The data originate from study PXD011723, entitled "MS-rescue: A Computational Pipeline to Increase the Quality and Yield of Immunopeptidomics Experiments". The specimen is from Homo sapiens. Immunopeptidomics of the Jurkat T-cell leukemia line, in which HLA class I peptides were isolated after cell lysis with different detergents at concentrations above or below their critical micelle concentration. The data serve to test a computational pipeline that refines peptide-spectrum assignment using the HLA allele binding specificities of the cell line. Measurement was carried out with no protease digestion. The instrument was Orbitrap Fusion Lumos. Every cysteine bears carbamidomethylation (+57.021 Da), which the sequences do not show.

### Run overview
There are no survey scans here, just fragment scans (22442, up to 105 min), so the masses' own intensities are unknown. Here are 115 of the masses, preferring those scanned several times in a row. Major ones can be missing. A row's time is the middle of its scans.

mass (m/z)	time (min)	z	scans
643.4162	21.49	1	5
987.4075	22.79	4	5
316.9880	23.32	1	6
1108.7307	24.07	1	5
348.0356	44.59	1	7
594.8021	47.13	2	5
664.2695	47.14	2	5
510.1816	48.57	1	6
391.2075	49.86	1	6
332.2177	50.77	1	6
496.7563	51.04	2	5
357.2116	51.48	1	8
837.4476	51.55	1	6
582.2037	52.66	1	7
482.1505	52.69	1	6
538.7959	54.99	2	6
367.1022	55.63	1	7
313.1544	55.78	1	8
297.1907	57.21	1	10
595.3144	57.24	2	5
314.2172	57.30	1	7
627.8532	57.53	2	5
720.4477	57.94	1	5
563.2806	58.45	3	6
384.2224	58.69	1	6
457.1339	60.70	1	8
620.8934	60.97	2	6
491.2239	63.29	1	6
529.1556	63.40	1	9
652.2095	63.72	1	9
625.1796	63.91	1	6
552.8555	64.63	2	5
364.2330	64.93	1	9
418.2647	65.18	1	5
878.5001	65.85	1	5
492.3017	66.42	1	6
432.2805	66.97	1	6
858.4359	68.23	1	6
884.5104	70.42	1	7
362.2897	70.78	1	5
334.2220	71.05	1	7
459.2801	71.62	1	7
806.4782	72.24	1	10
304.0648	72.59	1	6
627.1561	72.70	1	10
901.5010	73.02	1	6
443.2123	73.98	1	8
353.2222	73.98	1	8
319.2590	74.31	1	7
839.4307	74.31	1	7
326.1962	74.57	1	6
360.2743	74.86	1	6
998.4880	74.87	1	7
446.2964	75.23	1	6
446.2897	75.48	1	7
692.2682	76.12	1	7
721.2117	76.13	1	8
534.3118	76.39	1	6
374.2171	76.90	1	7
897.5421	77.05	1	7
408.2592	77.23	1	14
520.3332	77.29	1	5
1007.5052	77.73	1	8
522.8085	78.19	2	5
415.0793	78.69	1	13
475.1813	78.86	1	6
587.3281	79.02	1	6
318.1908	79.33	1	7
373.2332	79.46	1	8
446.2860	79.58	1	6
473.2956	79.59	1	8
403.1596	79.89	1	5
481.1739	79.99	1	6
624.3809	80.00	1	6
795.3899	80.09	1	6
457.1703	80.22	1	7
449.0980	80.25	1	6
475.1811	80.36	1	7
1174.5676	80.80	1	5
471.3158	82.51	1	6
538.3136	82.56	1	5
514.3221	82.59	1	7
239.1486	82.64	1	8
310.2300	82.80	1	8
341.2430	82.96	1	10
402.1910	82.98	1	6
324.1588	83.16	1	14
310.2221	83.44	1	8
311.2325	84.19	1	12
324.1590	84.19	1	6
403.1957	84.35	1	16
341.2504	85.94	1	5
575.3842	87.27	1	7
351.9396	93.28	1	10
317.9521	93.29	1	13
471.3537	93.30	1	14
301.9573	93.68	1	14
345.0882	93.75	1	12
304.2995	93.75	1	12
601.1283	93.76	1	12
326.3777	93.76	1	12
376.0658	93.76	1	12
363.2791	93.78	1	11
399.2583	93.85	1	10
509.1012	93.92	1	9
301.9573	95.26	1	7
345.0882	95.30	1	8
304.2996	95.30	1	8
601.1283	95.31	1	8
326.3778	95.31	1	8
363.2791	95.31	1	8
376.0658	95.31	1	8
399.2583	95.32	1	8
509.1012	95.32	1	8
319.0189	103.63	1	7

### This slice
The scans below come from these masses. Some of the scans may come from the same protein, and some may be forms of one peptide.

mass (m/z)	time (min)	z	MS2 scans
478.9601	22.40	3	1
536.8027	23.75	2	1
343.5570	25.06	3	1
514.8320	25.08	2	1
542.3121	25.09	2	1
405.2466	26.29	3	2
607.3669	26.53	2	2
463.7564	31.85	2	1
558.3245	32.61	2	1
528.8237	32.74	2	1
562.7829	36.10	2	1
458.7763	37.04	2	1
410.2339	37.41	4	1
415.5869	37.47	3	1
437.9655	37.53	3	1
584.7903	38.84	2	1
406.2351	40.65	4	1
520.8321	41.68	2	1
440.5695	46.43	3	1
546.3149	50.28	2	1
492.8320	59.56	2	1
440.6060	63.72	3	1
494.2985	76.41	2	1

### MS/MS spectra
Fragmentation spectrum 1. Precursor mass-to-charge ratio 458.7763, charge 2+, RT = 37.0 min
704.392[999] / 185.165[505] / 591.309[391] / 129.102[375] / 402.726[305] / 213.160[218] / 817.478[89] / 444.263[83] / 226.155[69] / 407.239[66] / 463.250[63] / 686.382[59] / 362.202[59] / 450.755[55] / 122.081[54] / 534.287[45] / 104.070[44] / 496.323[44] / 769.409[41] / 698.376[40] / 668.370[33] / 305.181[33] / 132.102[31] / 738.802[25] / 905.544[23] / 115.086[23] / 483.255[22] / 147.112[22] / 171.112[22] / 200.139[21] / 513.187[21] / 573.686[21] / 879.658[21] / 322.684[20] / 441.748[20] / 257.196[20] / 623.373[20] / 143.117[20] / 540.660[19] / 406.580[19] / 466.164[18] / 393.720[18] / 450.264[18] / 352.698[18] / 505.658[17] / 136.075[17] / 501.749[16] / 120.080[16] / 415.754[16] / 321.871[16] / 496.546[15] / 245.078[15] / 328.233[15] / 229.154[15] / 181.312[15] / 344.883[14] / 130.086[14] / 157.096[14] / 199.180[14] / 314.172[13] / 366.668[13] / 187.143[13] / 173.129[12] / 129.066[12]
Top hit: VILGATGTGK
ID confidence: confident, 99%
Annotation: 704.392 -> y8, 185.165 -> a2, 591.309 -> y7, 129.102 -> y1-H2O, 213.160 -> b2, 817.478 -> y9, 463.250 -> y5, 686.382 -> y8-H2O, 362.202 -> y4, 534.287 -> y6, 305.181 -> y3, 147.112 -> y1, 171.112 -> internal LG, 143.117 -> internal LG-CO, 450.264 -> parent-NH3++, 352.698 -> y8++, 130.086 -> y1-NH3, 129.066 -> internal GA

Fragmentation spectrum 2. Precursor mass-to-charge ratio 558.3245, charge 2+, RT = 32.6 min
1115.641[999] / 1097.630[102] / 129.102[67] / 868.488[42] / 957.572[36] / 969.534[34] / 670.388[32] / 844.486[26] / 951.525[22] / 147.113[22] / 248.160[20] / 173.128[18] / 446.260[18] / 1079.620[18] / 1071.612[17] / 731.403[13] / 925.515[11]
Top hit: GTILREPTTK
ID confidence: confident, 99%
Annotation: 1115.641 -> parent, 129.102 -> y1-H2O, 868.488 -> b8, 957.572 -> y8, 969.534 -> b9, 670.388 -> b6, 844.486 -> y7, 951.525 -> b9-H2O, 147.113 -> y1, 248.160 -> y2, 446.260 -> y4, 731.403 -> y6

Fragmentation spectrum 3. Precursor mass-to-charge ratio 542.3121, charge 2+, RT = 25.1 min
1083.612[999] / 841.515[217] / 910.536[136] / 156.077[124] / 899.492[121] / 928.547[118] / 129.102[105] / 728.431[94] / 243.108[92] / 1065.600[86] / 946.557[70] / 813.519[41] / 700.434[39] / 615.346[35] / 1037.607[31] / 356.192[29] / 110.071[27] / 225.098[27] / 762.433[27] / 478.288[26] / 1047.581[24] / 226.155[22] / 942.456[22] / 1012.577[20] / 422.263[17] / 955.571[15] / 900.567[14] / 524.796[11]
Top hit: ALHRHILSH
ID confidence: confident, 99%
Annotation: 1083.612 -> parent, 841.515 -> b7, 910.536 -> b8-H2O, 156.077 -> y1, 899.492 -> y7, 928.547 -> b8, 728.431 -> b6, 243.108 -> y2, 813.519 -> a7, 700.434 -> a6, 615.346 -> b5, 356.192 -> y3, 110.071 -> H immonium, 225.098 -> y2-H2O, 762.433 -> y6, 478.288 -> b4, 1012.577 -> y8

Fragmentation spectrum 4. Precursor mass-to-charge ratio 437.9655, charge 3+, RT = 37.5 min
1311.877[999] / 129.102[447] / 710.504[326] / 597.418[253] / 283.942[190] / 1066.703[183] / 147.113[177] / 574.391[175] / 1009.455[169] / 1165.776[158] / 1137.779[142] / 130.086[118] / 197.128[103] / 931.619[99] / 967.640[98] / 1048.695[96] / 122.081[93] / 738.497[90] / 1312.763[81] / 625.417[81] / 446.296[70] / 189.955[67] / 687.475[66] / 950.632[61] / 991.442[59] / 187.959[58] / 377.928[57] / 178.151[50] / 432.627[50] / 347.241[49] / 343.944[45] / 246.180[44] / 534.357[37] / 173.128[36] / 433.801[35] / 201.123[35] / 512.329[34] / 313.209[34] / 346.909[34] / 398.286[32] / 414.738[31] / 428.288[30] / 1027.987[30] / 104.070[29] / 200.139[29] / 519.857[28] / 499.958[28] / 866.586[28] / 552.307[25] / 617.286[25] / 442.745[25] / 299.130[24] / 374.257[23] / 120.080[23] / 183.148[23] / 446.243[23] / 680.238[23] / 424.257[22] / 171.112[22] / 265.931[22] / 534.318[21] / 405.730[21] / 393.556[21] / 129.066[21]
Top hit: RLKNLLKTVVK
ID confidence: confident, 99%
Annotation: 1311.877 -> parent, 129.102 -> y1-H2O, 710.504 -> a6, 597.418 -> a5, 1066.703 -> b9, 147.113 -> y1, 574.391 -> y5, 1165.776 -> b10, 1137.779 -> y10-H2O, 130.086 -> y1-NH3, 967.640 -> b8, 1048.695 -> b9-H2O, 738.497 -> b6, 625.417 -> b5, 446.296 -> y4, 687.475 -> y6, 246.180 -> y2, 173.128 -> y3++, 433.801 -> b7++, 512.329 -> b4, 313.209 -> b5++, 398.286 -> b3, 428.288 -> y4-H2O, 866.586 -> b7

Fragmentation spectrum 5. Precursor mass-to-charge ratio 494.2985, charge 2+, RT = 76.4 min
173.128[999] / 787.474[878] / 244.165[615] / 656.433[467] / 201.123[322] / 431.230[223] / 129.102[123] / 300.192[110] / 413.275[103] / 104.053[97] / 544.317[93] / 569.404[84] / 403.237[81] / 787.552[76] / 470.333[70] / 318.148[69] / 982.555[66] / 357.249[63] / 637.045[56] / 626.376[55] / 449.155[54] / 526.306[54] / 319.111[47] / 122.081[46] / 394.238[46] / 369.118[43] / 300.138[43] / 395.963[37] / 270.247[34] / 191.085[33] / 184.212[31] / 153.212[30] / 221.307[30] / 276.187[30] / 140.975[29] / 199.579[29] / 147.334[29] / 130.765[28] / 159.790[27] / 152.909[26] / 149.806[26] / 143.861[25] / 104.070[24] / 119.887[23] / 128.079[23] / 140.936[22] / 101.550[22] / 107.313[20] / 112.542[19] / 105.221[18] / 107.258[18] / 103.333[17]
Top hit: SLMSVLIPK
ID confidence: confident, 99%
Annotation: 173.128 -> a2, 787.474 -> y7, 244.165 -> y2, 656.433 -> y6, 201.123 -> b2, 431.230 -> internal LMSV, 129.102 -> y1-H2O, 300.192 -> internal SVL, 413.275 -> internal SVLI, 104.053 -> M immonium, 569.404 -> y5, 470.333 -> y4, 318.148 -> internal MSV, 357.249 -> y3, 394.238 -> y7++, 300.138 -> internal MSV-H2O

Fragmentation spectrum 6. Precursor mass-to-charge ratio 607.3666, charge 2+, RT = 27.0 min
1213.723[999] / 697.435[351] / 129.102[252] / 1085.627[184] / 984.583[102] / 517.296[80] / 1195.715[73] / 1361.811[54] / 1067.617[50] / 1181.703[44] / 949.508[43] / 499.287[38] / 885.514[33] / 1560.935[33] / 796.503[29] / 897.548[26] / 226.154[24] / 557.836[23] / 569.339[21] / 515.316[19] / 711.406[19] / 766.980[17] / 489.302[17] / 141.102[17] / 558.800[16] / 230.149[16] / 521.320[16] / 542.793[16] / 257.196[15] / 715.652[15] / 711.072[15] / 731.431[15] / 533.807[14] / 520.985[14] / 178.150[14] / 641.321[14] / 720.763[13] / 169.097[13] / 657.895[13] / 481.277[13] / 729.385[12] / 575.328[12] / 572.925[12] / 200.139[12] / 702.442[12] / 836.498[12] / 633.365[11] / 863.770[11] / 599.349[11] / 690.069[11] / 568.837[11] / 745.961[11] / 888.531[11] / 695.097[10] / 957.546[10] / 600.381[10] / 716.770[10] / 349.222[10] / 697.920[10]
Top hit: KTSTVPPSLRK
ID confidence: confident, 99%
Annotation: 1213.723 -> parent, 697.435 -> y6, 129.102 -> y1-H2O, 1085.627 -> y10, 984.583 -> y9, 517.296 -> b5, 1067.617 -> b10, 499.287 -> b5-H2O, 796.503 -> y7, 897.548 -> y8, 711.406 -> b7, 489.302 -> a5, 230.149 -> b2, 600.381 -> y5, 349.222 -> y6++

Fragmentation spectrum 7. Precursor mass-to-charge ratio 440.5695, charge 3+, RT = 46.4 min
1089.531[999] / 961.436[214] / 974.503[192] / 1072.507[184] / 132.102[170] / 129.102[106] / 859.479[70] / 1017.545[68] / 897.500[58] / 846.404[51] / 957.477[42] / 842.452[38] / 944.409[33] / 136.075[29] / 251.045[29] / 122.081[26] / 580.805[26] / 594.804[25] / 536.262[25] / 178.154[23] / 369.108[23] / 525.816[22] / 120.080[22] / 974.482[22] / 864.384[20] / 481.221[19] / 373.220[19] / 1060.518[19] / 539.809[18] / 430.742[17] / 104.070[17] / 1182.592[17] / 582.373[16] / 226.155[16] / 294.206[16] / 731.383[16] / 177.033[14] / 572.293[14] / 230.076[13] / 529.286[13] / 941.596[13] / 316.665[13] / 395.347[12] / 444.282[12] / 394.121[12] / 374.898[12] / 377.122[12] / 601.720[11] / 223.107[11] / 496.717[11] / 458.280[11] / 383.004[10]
Top hit: KPRLSYNDDVL
ID confidence: confident, 99%
Annotation: 1089.531 -> b9, 974.503 -> b8, 1072.507 -> b9-NH3, 132.102 -> y1, 859.479 -> b7, 957.477 -> b8-NH3, 842.452 -> b7-NH3, 136.075 -> Y immonium, 594.804 -> b10++, 536.262 -> b9-H2O++, 373.220 -> b6++, 582.373 -> b5, 226.155 -> b2, 731.383 -> internal PRLSYN, 230.076 -> internal ND

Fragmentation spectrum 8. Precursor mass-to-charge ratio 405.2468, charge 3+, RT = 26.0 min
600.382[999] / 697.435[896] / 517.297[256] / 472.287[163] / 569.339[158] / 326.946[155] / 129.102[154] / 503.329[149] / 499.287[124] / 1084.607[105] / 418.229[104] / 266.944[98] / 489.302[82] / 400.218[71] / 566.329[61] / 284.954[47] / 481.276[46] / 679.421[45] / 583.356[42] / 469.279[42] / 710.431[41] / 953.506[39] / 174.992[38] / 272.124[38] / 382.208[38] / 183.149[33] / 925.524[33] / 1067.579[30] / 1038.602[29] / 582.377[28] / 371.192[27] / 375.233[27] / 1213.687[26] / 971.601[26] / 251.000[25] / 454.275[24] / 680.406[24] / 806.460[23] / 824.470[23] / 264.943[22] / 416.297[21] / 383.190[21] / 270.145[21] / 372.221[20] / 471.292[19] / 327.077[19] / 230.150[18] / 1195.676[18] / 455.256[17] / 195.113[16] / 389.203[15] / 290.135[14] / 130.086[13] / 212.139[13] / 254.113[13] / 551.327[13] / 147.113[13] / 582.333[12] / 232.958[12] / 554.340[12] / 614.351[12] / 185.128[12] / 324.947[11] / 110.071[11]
Same neutral mass as scan 6, at another charge. Recurring here: that scan's b2, b5, y5 and y6.
Top hit: KTSTVPPSLRK
ID confidence: confident, 99%
Annotation: 600.382 -> y5, 697.435 -> y6, 517.297 -> b5, 129.102 -> y1-H2O, 503.329 -> y4, 499.287 -> b5-H2O, 418.229 -> b4, 489.302 -> a5, 400.218 -> b4-H2O, 679.421 -> y6-H2O, 583.356 -> y5-NH3, 272.124 -> internal TST-H2O, 582.377 -> y5-H2O, 454.275 -> internal PSLR, 680.406 -> y6-NH3, 416.297 -> y3, 230.150 -> b2, 195.113 -> internal PP, 389.203 -> internal TSTV, 290.135 -> internal TST, 130.086 -> y1-NH3, 212.139 -> b2-H2O, 551.327 -> internal PPSLR, 147.113 -> y1, 614.351 -> b6
Further peaks fit a co-eluting peptide: KLNYKPPPQK [z=3] - 372.221 -> y3, 469.279 -> y4, 566.329 -> y5, 1084.607 -> y9

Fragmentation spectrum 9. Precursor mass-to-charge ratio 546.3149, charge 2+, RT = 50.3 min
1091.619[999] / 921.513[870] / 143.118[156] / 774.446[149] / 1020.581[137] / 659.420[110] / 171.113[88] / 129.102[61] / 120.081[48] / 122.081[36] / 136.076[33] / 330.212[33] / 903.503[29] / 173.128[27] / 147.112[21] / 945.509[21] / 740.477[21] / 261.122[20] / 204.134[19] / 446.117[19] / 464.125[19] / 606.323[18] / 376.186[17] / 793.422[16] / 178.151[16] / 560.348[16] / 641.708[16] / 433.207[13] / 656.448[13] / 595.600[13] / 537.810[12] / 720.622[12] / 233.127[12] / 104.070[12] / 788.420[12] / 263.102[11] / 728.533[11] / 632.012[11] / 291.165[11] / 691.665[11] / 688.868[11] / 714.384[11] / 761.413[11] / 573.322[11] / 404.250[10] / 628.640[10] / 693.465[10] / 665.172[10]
Top hit: AVFDVRLSGK
ID confidence: confident, 99%
Annotation: 1091.619 -> parent, 921.513 -> y8, 143.118 -> a2, 774.446 -> y7, 1020.581 -> y9, 659.420 -> y6, 171.113 -> b2, 129.102 -> y1-H2O, 120.081 -> F immonium, 330.212 -> y6++, 903.503 -> y8-H2O, 147.112 -> y1, 945.509 -> b9, 204.134 -> y2, 560.348 -> y5, 433.207 -> b4, 263.102 -> internal FD, 291.165 -> y3, 404.250 -> y4

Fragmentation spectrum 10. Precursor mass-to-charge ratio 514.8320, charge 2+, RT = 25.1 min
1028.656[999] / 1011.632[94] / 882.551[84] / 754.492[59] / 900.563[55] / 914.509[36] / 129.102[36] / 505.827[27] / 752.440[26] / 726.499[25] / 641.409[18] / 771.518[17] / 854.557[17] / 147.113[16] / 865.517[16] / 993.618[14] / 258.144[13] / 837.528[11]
Top hit: ATRKLALQK
ID confidence: fairly confident, 90%
Close rivals: KRKEVLQK - doubtful, 5%
Annotation for the first candidate: 1028.656 -> parent, 882.551 -> b8, 754.492 -> b7, 129.102 -> y1-H2O, 505.827 -> parent-H2O++, 726.499 -> a7, 641.409 -> b6, 854.557 -> a8, 147.113 -> y1, 865.517 -> b8-NH3, 258.144 -> y2-NH3

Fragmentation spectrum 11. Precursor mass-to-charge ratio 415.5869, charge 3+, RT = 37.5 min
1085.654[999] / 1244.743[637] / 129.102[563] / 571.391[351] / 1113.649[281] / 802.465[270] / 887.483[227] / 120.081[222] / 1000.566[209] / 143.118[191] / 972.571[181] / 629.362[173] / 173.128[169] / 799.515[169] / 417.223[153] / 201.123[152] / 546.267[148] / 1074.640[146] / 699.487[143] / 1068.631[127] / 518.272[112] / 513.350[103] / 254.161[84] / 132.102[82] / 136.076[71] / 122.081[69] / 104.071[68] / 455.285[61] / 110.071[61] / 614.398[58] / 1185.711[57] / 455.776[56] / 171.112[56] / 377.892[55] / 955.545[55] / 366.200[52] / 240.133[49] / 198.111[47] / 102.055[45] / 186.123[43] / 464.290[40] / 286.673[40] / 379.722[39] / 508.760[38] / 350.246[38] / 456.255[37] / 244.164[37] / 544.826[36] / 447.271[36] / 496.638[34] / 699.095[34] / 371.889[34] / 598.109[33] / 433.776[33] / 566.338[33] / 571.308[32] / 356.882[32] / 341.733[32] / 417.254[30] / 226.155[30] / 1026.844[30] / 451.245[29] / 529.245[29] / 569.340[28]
Top hit: RPYEKGRLII
ID confidence: confident, 99%
Annotation: 1085.654 -> a9, 1244.743 -> parent, 571.391 -> y5, 1113.649 -> b9, 887.483 -> b7, 1000.566 -> b8, 972.571 -> a8, 417.223 -> b3, 546.267 -> b4, 699.487 -> y6, 518.272 -> a4, 254.161 -> b2, 132.102 -> y1, 136.076 -> Y immonium, 102.055 -> E immonium, 350.246 -> y6++, 544.826 -> y9++, 341.733 -> y6-NH3++, 529.245 -> b4-NH3

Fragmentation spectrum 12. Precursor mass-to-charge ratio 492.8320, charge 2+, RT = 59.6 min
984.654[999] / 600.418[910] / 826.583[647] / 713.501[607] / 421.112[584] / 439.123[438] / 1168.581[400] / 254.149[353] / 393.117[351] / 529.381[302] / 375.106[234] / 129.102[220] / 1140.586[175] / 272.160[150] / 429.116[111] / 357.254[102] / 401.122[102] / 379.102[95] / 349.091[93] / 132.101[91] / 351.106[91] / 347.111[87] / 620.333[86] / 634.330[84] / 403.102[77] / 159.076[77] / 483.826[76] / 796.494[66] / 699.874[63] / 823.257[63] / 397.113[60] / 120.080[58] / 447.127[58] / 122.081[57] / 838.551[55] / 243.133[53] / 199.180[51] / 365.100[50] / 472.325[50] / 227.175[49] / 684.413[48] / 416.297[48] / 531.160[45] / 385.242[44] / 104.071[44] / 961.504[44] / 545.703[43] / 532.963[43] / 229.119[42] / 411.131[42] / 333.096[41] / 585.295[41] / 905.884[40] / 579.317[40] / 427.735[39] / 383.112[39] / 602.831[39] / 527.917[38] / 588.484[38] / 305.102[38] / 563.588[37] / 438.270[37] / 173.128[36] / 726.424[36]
Top hit: GTLLALLRK
ID confidence: confident, 98%
Annotation: 984.654 -> parent, 600.418 -> y5, 826.583 -> y7, 713.501 -> y6, 254.149 -> b3-H2O, 529.381 -> y4, 129.102 -> y1-H2O, 272.160 -> b3, 357.254 -> y6++, 159.076 -> b2, 483.826 -> parent-H2O++, 838.551 -> b8, 416.297 -> y3, 385.242 -> b4, 438.270 -> b5-H2O

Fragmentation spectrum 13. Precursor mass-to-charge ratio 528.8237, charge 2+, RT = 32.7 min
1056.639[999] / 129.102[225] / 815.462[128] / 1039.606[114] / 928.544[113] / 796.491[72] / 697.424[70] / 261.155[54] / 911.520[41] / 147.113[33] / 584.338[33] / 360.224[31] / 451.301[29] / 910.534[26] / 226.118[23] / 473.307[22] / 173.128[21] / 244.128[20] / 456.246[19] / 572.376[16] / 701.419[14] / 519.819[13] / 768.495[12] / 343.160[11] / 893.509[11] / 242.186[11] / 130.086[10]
Top hit: KLNEVIVNK
ID confidence: confident, 99%
Annotation: 1056.639 -> parent, 129.102 -> y1-H2O, 815.462 -> y7, 928.544 -> y8, 796.491 -> b7, 697.424 -> b6, 261.155 -> y2, 911.520 -> y8-NH3, 147.113 -> y1, 584.338 -> b5, 360.224 -> y3, 910.534 -> b8, 473.307 -> y4, 244.128 -> y2-NH3, 456.246 -> internal LNEV, 572.376 -> y5, 701.419 -> y6, 519.819 -> parent-H2O++, 768.495 -> a7, 343.160 -> internal NEV, 893.509 -> b8-NH3, 242.186 -> b2, 130.086 -> y1-NH3

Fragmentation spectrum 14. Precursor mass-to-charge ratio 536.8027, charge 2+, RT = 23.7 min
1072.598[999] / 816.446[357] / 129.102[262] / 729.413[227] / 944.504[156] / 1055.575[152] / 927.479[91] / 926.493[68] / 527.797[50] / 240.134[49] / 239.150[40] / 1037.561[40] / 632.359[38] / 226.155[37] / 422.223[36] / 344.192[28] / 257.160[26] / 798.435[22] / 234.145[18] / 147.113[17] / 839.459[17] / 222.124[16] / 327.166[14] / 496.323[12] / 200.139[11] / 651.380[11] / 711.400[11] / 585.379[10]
Top hit: KQSPPISTSK
ID confidence: confident, 99%
Annotation: 1072.598 -> parent, 816.446 -> y8, 129.102 -> y1-H2O, 729.413 -> y7, 944.504 -> y9, 927.479 -> y9-NH3, 926.493 -> b9, 527.797 -> parent-H2O++, 240.134 -> b2-NH3, 239.150 -> b2-H2O, 632.359 -> y6, 422.223 -> y4, 344.192 -> b3, 257.160 -> b2, 798.435 -> y8-H2O, 234.145 -> y2, 147.113 -> y1, 839.459 -> b8, 327.166 -> b3-NH3, 651.380 -> b6, 711.400 -> y7-H2O

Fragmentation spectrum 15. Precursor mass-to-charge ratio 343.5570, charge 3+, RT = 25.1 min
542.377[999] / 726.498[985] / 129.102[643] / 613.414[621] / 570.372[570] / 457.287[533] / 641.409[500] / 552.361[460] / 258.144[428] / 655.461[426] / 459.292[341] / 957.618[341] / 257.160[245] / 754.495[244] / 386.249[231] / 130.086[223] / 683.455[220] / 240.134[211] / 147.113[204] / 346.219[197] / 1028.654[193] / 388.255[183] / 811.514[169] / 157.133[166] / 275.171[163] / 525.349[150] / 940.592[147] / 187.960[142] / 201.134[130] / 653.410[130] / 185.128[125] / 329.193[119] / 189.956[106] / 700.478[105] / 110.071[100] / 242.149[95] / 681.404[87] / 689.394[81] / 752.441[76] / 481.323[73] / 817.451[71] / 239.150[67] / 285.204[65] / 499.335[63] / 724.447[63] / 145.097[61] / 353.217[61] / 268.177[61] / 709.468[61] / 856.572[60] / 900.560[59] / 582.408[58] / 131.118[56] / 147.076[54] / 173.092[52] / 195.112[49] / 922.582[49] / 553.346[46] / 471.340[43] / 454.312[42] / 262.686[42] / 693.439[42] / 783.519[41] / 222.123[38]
The same neutral mass as scan 10, at another charge and at about the same time. Shared peaks include that scan's b6, b7 and y1.
Top hit: ATRKLALQK
ID confidence: confident, 99%
Annotation: 542.377 -> a5, 726.498 -> a7, 129.102 -> y1-H2O, 613.414 -> a6, 570.372 -> b5, 457.287 -> b4, 641.409 -> b6, 552.361 -> b5-H2O, 258.144 -> y2-NH3, 459.292 -> y4, 957.618 -> y8, 257.160 -> y2-H2O, 754.495 -> b7, 386.249 -> internal TRK, 130.086 -> y1-NH3, 147.113 -> y1, 1028.654 -> parent, 388.255 -> y3, 157.133 -> internal LA-CO, 275.171 -> y2, 940.592 -> y8-NH3, 185.128 -> internal LA, 329.193 -> b3, 700.478 -> y6, 242.149 -> internal LQ, 285.204 -> internal RK, 499.335 -> internal TRKL, 145.097 -> a2, 856.572 -> y7, 173.092 -> b2, 553.346 -> b5-NH3

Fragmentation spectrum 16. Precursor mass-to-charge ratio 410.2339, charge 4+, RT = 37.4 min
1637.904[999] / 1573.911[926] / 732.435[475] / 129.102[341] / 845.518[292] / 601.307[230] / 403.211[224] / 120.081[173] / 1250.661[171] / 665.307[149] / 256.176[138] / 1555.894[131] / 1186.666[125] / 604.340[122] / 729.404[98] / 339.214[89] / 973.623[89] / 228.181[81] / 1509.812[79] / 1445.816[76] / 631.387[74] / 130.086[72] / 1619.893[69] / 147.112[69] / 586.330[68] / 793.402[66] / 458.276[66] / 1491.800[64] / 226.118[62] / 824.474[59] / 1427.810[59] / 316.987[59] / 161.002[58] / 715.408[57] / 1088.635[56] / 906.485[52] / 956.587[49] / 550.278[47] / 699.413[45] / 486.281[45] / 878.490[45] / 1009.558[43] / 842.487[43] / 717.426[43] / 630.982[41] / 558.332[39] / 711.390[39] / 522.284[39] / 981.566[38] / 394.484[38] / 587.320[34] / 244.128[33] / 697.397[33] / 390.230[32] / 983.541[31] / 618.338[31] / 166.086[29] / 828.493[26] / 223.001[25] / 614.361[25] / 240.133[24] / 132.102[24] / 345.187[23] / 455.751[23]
Top hit: RVM[+15.9949]FDKITSRIQK
ID confidence: confident, 99%
Annotation: 1637.904 -> parent, 732.435 -> y6, 129.102 -> y1-H2O, 845.518 -> y7, 601.307 -> b5-CH4SO, 403.211 -> b3, 120.081 -> b2-NH3++, 1250.661 -> b10, 665.307 -> b5, 256.176 -> b2, 1186.666 -> b10-CH4SO, 729.404 -> b6-CH4SO, 339.214 -> b3-CH4SO, 228.181 -> a2, 631.387 -> y5, 130.086 -> y1-NH3, 147.112 -> y1, 793.402 -> b6, 1491.800 -> b12, 1427.810 -> b12-CH4SO, 715.408 -> y6-NH3, 1088.635 -> y9, 906.485 -> b7, 956.587 -> y8-NH3, 550.278 -> b4, 486.281 -> b4-CH4SO, 878.490 -> a7, 842.487 -> b7-CH4SO, 522.284 -> a4, 828.493 -> y7-NH3, 614.361 -> y5-NH3, 345.187 -> internal TSR

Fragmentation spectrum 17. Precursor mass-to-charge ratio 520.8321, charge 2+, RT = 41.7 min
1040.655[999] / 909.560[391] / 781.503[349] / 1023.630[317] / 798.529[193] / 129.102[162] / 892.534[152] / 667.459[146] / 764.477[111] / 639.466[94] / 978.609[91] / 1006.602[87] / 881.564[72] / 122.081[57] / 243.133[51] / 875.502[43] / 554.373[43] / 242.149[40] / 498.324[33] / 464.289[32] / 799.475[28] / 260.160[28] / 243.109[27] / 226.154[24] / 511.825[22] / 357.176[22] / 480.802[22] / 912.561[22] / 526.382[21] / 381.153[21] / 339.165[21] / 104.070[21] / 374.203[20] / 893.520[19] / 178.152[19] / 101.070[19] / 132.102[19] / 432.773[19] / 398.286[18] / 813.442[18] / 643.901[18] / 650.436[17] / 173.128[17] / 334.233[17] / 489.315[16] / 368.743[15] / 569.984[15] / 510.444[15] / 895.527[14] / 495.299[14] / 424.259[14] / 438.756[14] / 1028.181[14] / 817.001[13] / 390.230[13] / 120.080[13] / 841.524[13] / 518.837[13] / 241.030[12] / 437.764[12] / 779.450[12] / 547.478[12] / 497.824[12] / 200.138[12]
Top hit: KIRGVINQL
ID confidence: confident, 99%
Annotation: 1040.655 -> parent, 909.560 -> b8, 781.503 -> b7, 892.534 -> b8-NH3, 667.459 -> b6, 764.477 -> b7-NH3, 639.466 -> a6, 881.564 -> a8, 243.133 -> y2-NH3, 554.373 -> b5, 242.149 -> y2-H2O, 799.475 -> y7, 260.160 -> y2, 511.825 -> parent-H2O++, 357.176 -> y3-NH3, 912.561 -> y8, 526.382 -> a5, 374.203 -> y3, 101.070 -> Q immonium, 132.102 -> y1, 398.286 -> b3, 650.436 -> b6-NH3, 334.233 -> b6++, 895.527 -> y8-NH3

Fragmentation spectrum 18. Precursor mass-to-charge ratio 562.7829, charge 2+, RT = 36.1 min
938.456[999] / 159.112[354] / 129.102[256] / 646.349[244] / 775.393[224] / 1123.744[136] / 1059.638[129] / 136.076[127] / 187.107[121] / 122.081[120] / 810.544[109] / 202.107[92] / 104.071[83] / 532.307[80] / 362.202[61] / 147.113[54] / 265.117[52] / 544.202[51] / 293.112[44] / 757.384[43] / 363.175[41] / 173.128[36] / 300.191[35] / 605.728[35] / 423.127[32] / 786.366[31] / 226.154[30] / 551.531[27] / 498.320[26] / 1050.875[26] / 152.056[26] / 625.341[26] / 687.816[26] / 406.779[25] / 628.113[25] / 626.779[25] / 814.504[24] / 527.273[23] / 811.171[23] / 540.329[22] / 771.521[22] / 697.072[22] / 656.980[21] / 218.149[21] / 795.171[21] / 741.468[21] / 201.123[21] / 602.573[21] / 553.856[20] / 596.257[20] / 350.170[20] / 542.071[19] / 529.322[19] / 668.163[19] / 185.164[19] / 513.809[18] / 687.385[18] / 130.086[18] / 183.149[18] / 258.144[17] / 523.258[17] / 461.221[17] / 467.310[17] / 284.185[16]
Top hit: SVYENGLSQK
ID confidence: confident, 99%
Annotation: 938.456 -> y8, 159.112 -> a2, 129.102 -> y1-H2O, 646.349 -> y6, 775.393 -> y7, 136.076 -> Y immonium, 187.107 -> b2, 532.307 -> y5, 362.202 -> y3, 147.113 -> y1, 265.117 -> internal YE-CO, 293.112 -> internal YE, 757.384 -> y7-H2O, 173.128 -> internal LS-CO, 201.123 -> internal LS, 350.170 -> b3, 130.086 -> y1-NH3, 258.144 -> y2-NH3, 461.221 -> y8-NH3++

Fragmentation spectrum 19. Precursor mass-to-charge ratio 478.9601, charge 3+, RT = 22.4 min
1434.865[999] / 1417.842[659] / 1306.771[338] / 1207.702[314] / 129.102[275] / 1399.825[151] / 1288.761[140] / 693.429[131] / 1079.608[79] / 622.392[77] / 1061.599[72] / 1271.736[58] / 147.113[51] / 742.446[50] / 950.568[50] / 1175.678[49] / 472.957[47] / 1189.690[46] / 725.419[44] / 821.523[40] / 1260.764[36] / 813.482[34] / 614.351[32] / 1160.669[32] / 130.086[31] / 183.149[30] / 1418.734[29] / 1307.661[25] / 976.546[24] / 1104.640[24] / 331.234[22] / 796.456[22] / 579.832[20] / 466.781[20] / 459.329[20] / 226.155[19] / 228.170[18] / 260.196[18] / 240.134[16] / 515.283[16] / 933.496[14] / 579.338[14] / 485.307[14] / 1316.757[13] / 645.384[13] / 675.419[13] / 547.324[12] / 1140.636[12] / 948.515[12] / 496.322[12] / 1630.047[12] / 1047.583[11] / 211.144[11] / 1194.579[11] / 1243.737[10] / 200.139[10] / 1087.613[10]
Top hit: KVKEEKAYKALK
ID confidence: confident, 99%
Annotation: 1434.865 -> parent, 1306.771 -> y11, 1207.702 -> y10, 129.102 -> y1-H2O, 1288.761 -> b11, 693.429 -> y6, 1079.608 -> y9, 622.392 -> y5, 1061.599 -> y9-H2O, 1271.736 -> b11-NH3, 147.113 -> y1, 742.446 -> b6, 950.568 -> y8, 1175.678 -> b10, 472.957 -> parent-H2O+++, 1189.690 -> y10-H2O, 725.419 -> b6-NH3, 821.523 -> y7, 1260.764 -> a11, 813.482 -> b7, 614.351 -> b5, 130.086 -> y1-NH3, 976.546 -> b8, 1104.640 -> b9, 331.234 -> y3, 796.456 -> b7-NH3, 579.832 -> b10-NH3++, 466.781 -> y8-H2O++, 459.329 -> y4, 228.170 -> b2, 260.196 -> y2, 515.283 -> internal KEEK, 579.338 -> b10-H2O++, 485.307 -> b4, 211.144 -> b2-NH3, 200.139 -> internal KA, 1087.613 -> b9-NH3

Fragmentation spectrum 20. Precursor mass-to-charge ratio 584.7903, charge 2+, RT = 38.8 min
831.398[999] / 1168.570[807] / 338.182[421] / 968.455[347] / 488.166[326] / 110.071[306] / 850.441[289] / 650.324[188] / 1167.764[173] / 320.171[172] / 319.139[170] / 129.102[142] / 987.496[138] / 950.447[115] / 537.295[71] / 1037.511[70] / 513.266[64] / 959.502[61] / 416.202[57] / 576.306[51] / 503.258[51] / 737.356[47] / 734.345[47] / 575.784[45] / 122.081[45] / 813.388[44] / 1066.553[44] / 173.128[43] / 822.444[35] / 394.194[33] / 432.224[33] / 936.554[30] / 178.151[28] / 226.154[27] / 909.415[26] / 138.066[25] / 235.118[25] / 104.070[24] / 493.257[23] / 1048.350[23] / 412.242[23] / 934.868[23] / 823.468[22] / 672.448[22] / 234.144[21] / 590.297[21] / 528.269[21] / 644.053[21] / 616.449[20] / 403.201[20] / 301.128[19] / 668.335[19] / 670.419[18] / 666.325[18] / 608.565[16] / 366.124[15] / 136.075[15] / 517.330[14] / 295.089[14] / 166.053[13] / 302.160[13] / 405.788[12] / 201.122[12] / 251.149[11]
Top hit: SLHPGSSALHY
ID confidence: confident, 99%
Annotation: 831.398 -> y8, 1168.570 -> parent, 338.182 -> b3, 968.455 -> y9, 110.071 -> H immonium, 850.441 -> b9, 320.171 -> b3-H2O, 319.139 -> y2, 987.496 -> b10, 950.447 -> y9-H2O, 513.266 -> internal PGSSAL, 959.502 -> a10, 416.202 -> y8++, 503.258 -> y4, 737.356 -> b8, 734.345 -> y7, 575.784 -> parent-H2O++, 813.388 -> y8-H2O, 173.128 -> a2, 822.444 -> a9, 432.224 -> y3, 235.118 -> internal HP, 590.297 -> y5, 301.128 -> y2-H2O, 666.325 -> b7, 136.075 -> Y immonium, 201.122 -> b2, 251.149 -> internal LH

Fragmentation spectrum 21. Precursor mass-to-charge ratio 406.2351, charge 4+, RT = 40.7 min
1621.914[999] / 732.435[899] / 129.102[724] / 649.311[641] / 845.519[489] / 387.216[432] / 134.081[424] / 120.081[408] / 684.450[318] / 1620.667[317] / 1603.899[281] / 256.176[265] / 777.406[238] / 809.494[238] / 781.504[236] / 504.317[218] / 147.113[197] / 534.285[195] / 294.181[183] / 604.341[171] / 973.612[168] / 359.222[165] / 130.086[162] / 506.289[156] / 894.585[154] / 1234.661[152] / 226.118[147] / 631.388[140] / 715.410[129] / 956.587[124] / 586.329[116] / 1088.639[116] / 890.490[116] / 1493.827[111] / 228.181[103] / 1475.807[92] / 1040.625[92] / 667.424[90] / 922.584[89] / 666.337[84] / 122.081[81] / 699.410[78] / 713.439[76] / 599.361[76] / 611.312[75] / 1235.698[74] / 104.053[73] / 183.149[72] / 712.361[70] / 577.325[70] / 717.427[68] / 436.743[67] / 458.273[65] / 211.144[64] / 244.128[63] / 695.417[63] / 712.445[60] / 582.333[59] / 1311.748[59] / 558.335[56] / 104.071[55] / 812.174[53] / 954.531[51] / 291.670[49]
Relative to scan 16, the neutral mass is about 16.00 Da lighter. The peaks in common include scan 16's b2, y1, y5, y6, y7 and y9. Moved by the same mass: scan 16's b3 to 387.216, b4 to 534.285, b5 to 649.311, b6 to 777.406, b7 to 890.490.
Top hit: RVMFDKITSRIQK
ID confidence: confident, 99%
Annotation: 1621.914 -> parent, 732.435 -> y6, 129.102 -> y1-H2O, 649.311 -> b5, 845.519 -> y7, 387.216 -> b3, 120.081 -> b2-NH3++, 256.176 -> b2, 777.406 -> b6, 147.113 -> y1, 534.285 -> b4, 973.612 -> y8, 359.222 -> a3, 130.086 -> y1-NH3, 506.289 -> a4, 1234.661 -> b10, 631.388 -> y5, 715.410 -> y6-NH3, 956.587 -> y8-NH3, 1088.639 -> y9, 890.490 -> b7, 228.181 -> a2, 1475.807 -> b12, 1235.698 -> y10, 104.053 -> M immonium, 436.743 -> b7-H2O++, 458.273 -> internal ITSR, 244.128 -> internal DK
Further peaks fit a co-eluting peptide: RVKTNLPIFK [z=3] - 294.181 -> y2, 504.317 -> y4, 599.361 -> b5, 712.445 -> b6, 809.494 -> b7, 922.584 -> b8

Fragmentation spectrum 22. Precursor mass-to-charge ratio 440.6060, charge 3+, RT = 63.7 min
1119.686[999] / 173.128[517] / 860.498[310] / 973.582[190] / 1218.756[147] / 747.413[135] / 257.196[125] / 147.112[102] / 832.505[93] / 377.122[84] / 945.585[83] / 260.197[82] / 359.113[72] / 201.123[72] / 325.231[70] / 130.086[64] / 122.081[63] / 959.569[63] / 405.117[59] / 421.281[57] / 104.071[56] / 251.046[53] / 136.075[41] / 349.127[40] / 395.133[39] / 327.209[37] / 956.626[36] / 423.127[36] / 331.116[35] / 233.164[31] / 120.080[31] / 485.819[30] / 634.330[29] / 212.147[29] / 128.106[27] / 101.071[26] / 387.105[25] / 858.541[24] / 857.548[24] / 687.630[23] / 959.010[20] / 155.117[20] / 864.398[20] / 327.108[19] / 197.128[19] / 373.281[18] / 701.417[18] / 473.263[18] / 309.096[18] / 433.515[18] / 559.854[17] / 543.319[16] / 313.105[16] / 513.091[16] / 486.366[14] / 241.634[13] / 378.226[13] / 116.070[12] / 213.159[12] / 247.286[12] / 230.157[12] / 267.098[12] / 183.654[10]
Top hit: TVYNRLSLLLK
ID confidence: confident, 99%
Annotation: 1119.686 -> y9, 173.128 -> a2, 1218.756 -> y10, 747.413 -> b6, 147.112 -> y1, 260.197 -> y2, 201.123 -> b2, 130.086 -> y1-NH3, 136.075 -> Y immonium, 956.626 -> y8, 634.330 -> b5, 373.281 -> y3, 486.366 -> y4

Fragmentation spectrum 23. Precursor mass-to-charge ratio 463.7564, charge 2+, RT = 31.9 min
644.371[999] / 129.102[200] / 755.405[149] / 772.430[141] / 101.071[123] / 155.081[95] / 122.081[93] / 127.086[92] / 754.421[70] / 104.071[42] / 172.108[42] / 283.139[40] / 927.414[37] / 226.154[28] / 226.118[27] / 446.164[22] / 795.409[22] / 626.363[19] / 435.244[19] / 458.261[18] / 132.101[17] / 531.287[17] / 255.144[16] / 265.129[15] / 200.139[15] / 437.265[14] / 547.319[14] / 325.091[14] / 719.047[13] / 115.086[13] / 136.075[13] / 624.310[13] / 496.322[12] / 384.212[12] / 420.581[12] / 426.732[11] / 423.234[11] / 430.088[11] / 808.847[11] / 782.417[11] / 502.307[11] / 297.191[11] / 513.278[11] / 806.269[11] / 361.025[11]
Top hit: GPQPTRSAL
ID confidence: confident, 99%
Annotation: 644.371 -> y6, 755.405 -> y7-NH3, 772.430 -> y7, 101.071 -> Q immonium, 155.081 -> b2, 127.086 -> a2, 754.421 -> y7-H2O, 283.139 -> b3, 226.118 -> internal PQ, 795.409 -> b8, 626.363 -> y6-H2O, 435.244 -> y8++, 132.101 -> y1, 255.144 -> a3, 265.129 -> b3-H2O, 547.319 -> y5, 426.732 -> y8-NH3++, 513.278 -> internal PTRSA

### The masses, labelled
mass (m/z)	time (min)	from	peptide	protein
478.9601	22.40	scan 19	KVKEEKAYKALK	LACTB
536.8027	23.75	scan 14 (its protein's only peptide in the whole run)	KQSPPISTSK	TTK (rests on one peptide)
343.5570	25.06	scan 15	ATRKLALQK	DNAJA1
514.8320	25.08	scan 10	ATRKLALQK	DNAJA1
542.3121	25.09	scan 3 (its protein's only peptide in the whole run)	ALHRHILSH	ZNF670 (rests on one peptide)
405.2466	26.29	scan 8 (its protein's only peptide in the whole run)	KTSTVPPSLRK	ATF6B (rests on one peptide)
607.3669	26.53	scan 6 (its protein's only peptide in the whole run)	KTSTVPPSLRK	ATF6B (rests on one peptide)
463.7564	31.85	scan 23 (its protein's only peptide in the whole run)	GPQPTRSAL	TP53I13 (rests on one peptide)
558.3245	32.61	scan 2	GTILREPTTK	CENPF
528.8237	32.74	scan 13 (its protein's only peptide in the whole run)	KLNEVIVNK	SLC12A6 (rests on one peptide)
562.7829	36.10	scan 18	SVYENGLSQK	ATAD2
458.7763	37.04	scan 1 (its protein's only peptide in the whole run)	VILGATGTGK	TRIT1 (rests on one peptide)
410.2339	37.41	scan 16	RVM[+15.9949]FDKITSRIQK	RRM1
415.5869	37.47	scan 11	RPYEKGRLII	DNAJA1
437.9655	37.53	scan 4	RLKNLLKTVVK	ATAD2
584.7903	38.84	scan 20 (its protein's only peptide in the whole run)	SLHPGSSALHY	BCAT1 (rests on one peptide)
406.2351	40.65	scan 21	RVMFDKITSRIQK	RRM1
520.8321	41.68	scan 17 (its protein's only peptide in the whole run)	KIRGVINQL	DYNC2LI1 (rests on one peptide)
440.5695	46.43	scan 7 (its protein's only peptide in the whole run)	KPRLSYNDDVL	ZNRF1 (rests on one peptide)
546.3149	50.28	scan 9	AVFDVRLSGK	MVB12A
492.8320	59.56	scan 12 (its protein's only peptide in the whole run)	GTLLALLRK	SELP (rests on one peptide)
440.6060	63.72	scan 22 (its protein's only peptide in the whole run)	TVYNRLSLLLK	ATG13 (rests on one peptide)
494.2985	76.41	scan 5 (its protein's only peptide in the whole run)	SLMSVLIPK	ORMDL3 (rests on one peptide)

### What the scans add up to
- Scans 4 and 18: 2 peptides of ATPase family AAA domain-containing protein 2 (ATAD2, Q6PL18). These scans cover residues 757-766 and 1332-1342 of its 1390 residues.
- Scans 10, 11 and 15: 2 peptides of DnaJ homolog subfamily A member 1 (DNAJA1, P31689). These scans cover residues 122-130 and 313-322 of its 397 residues.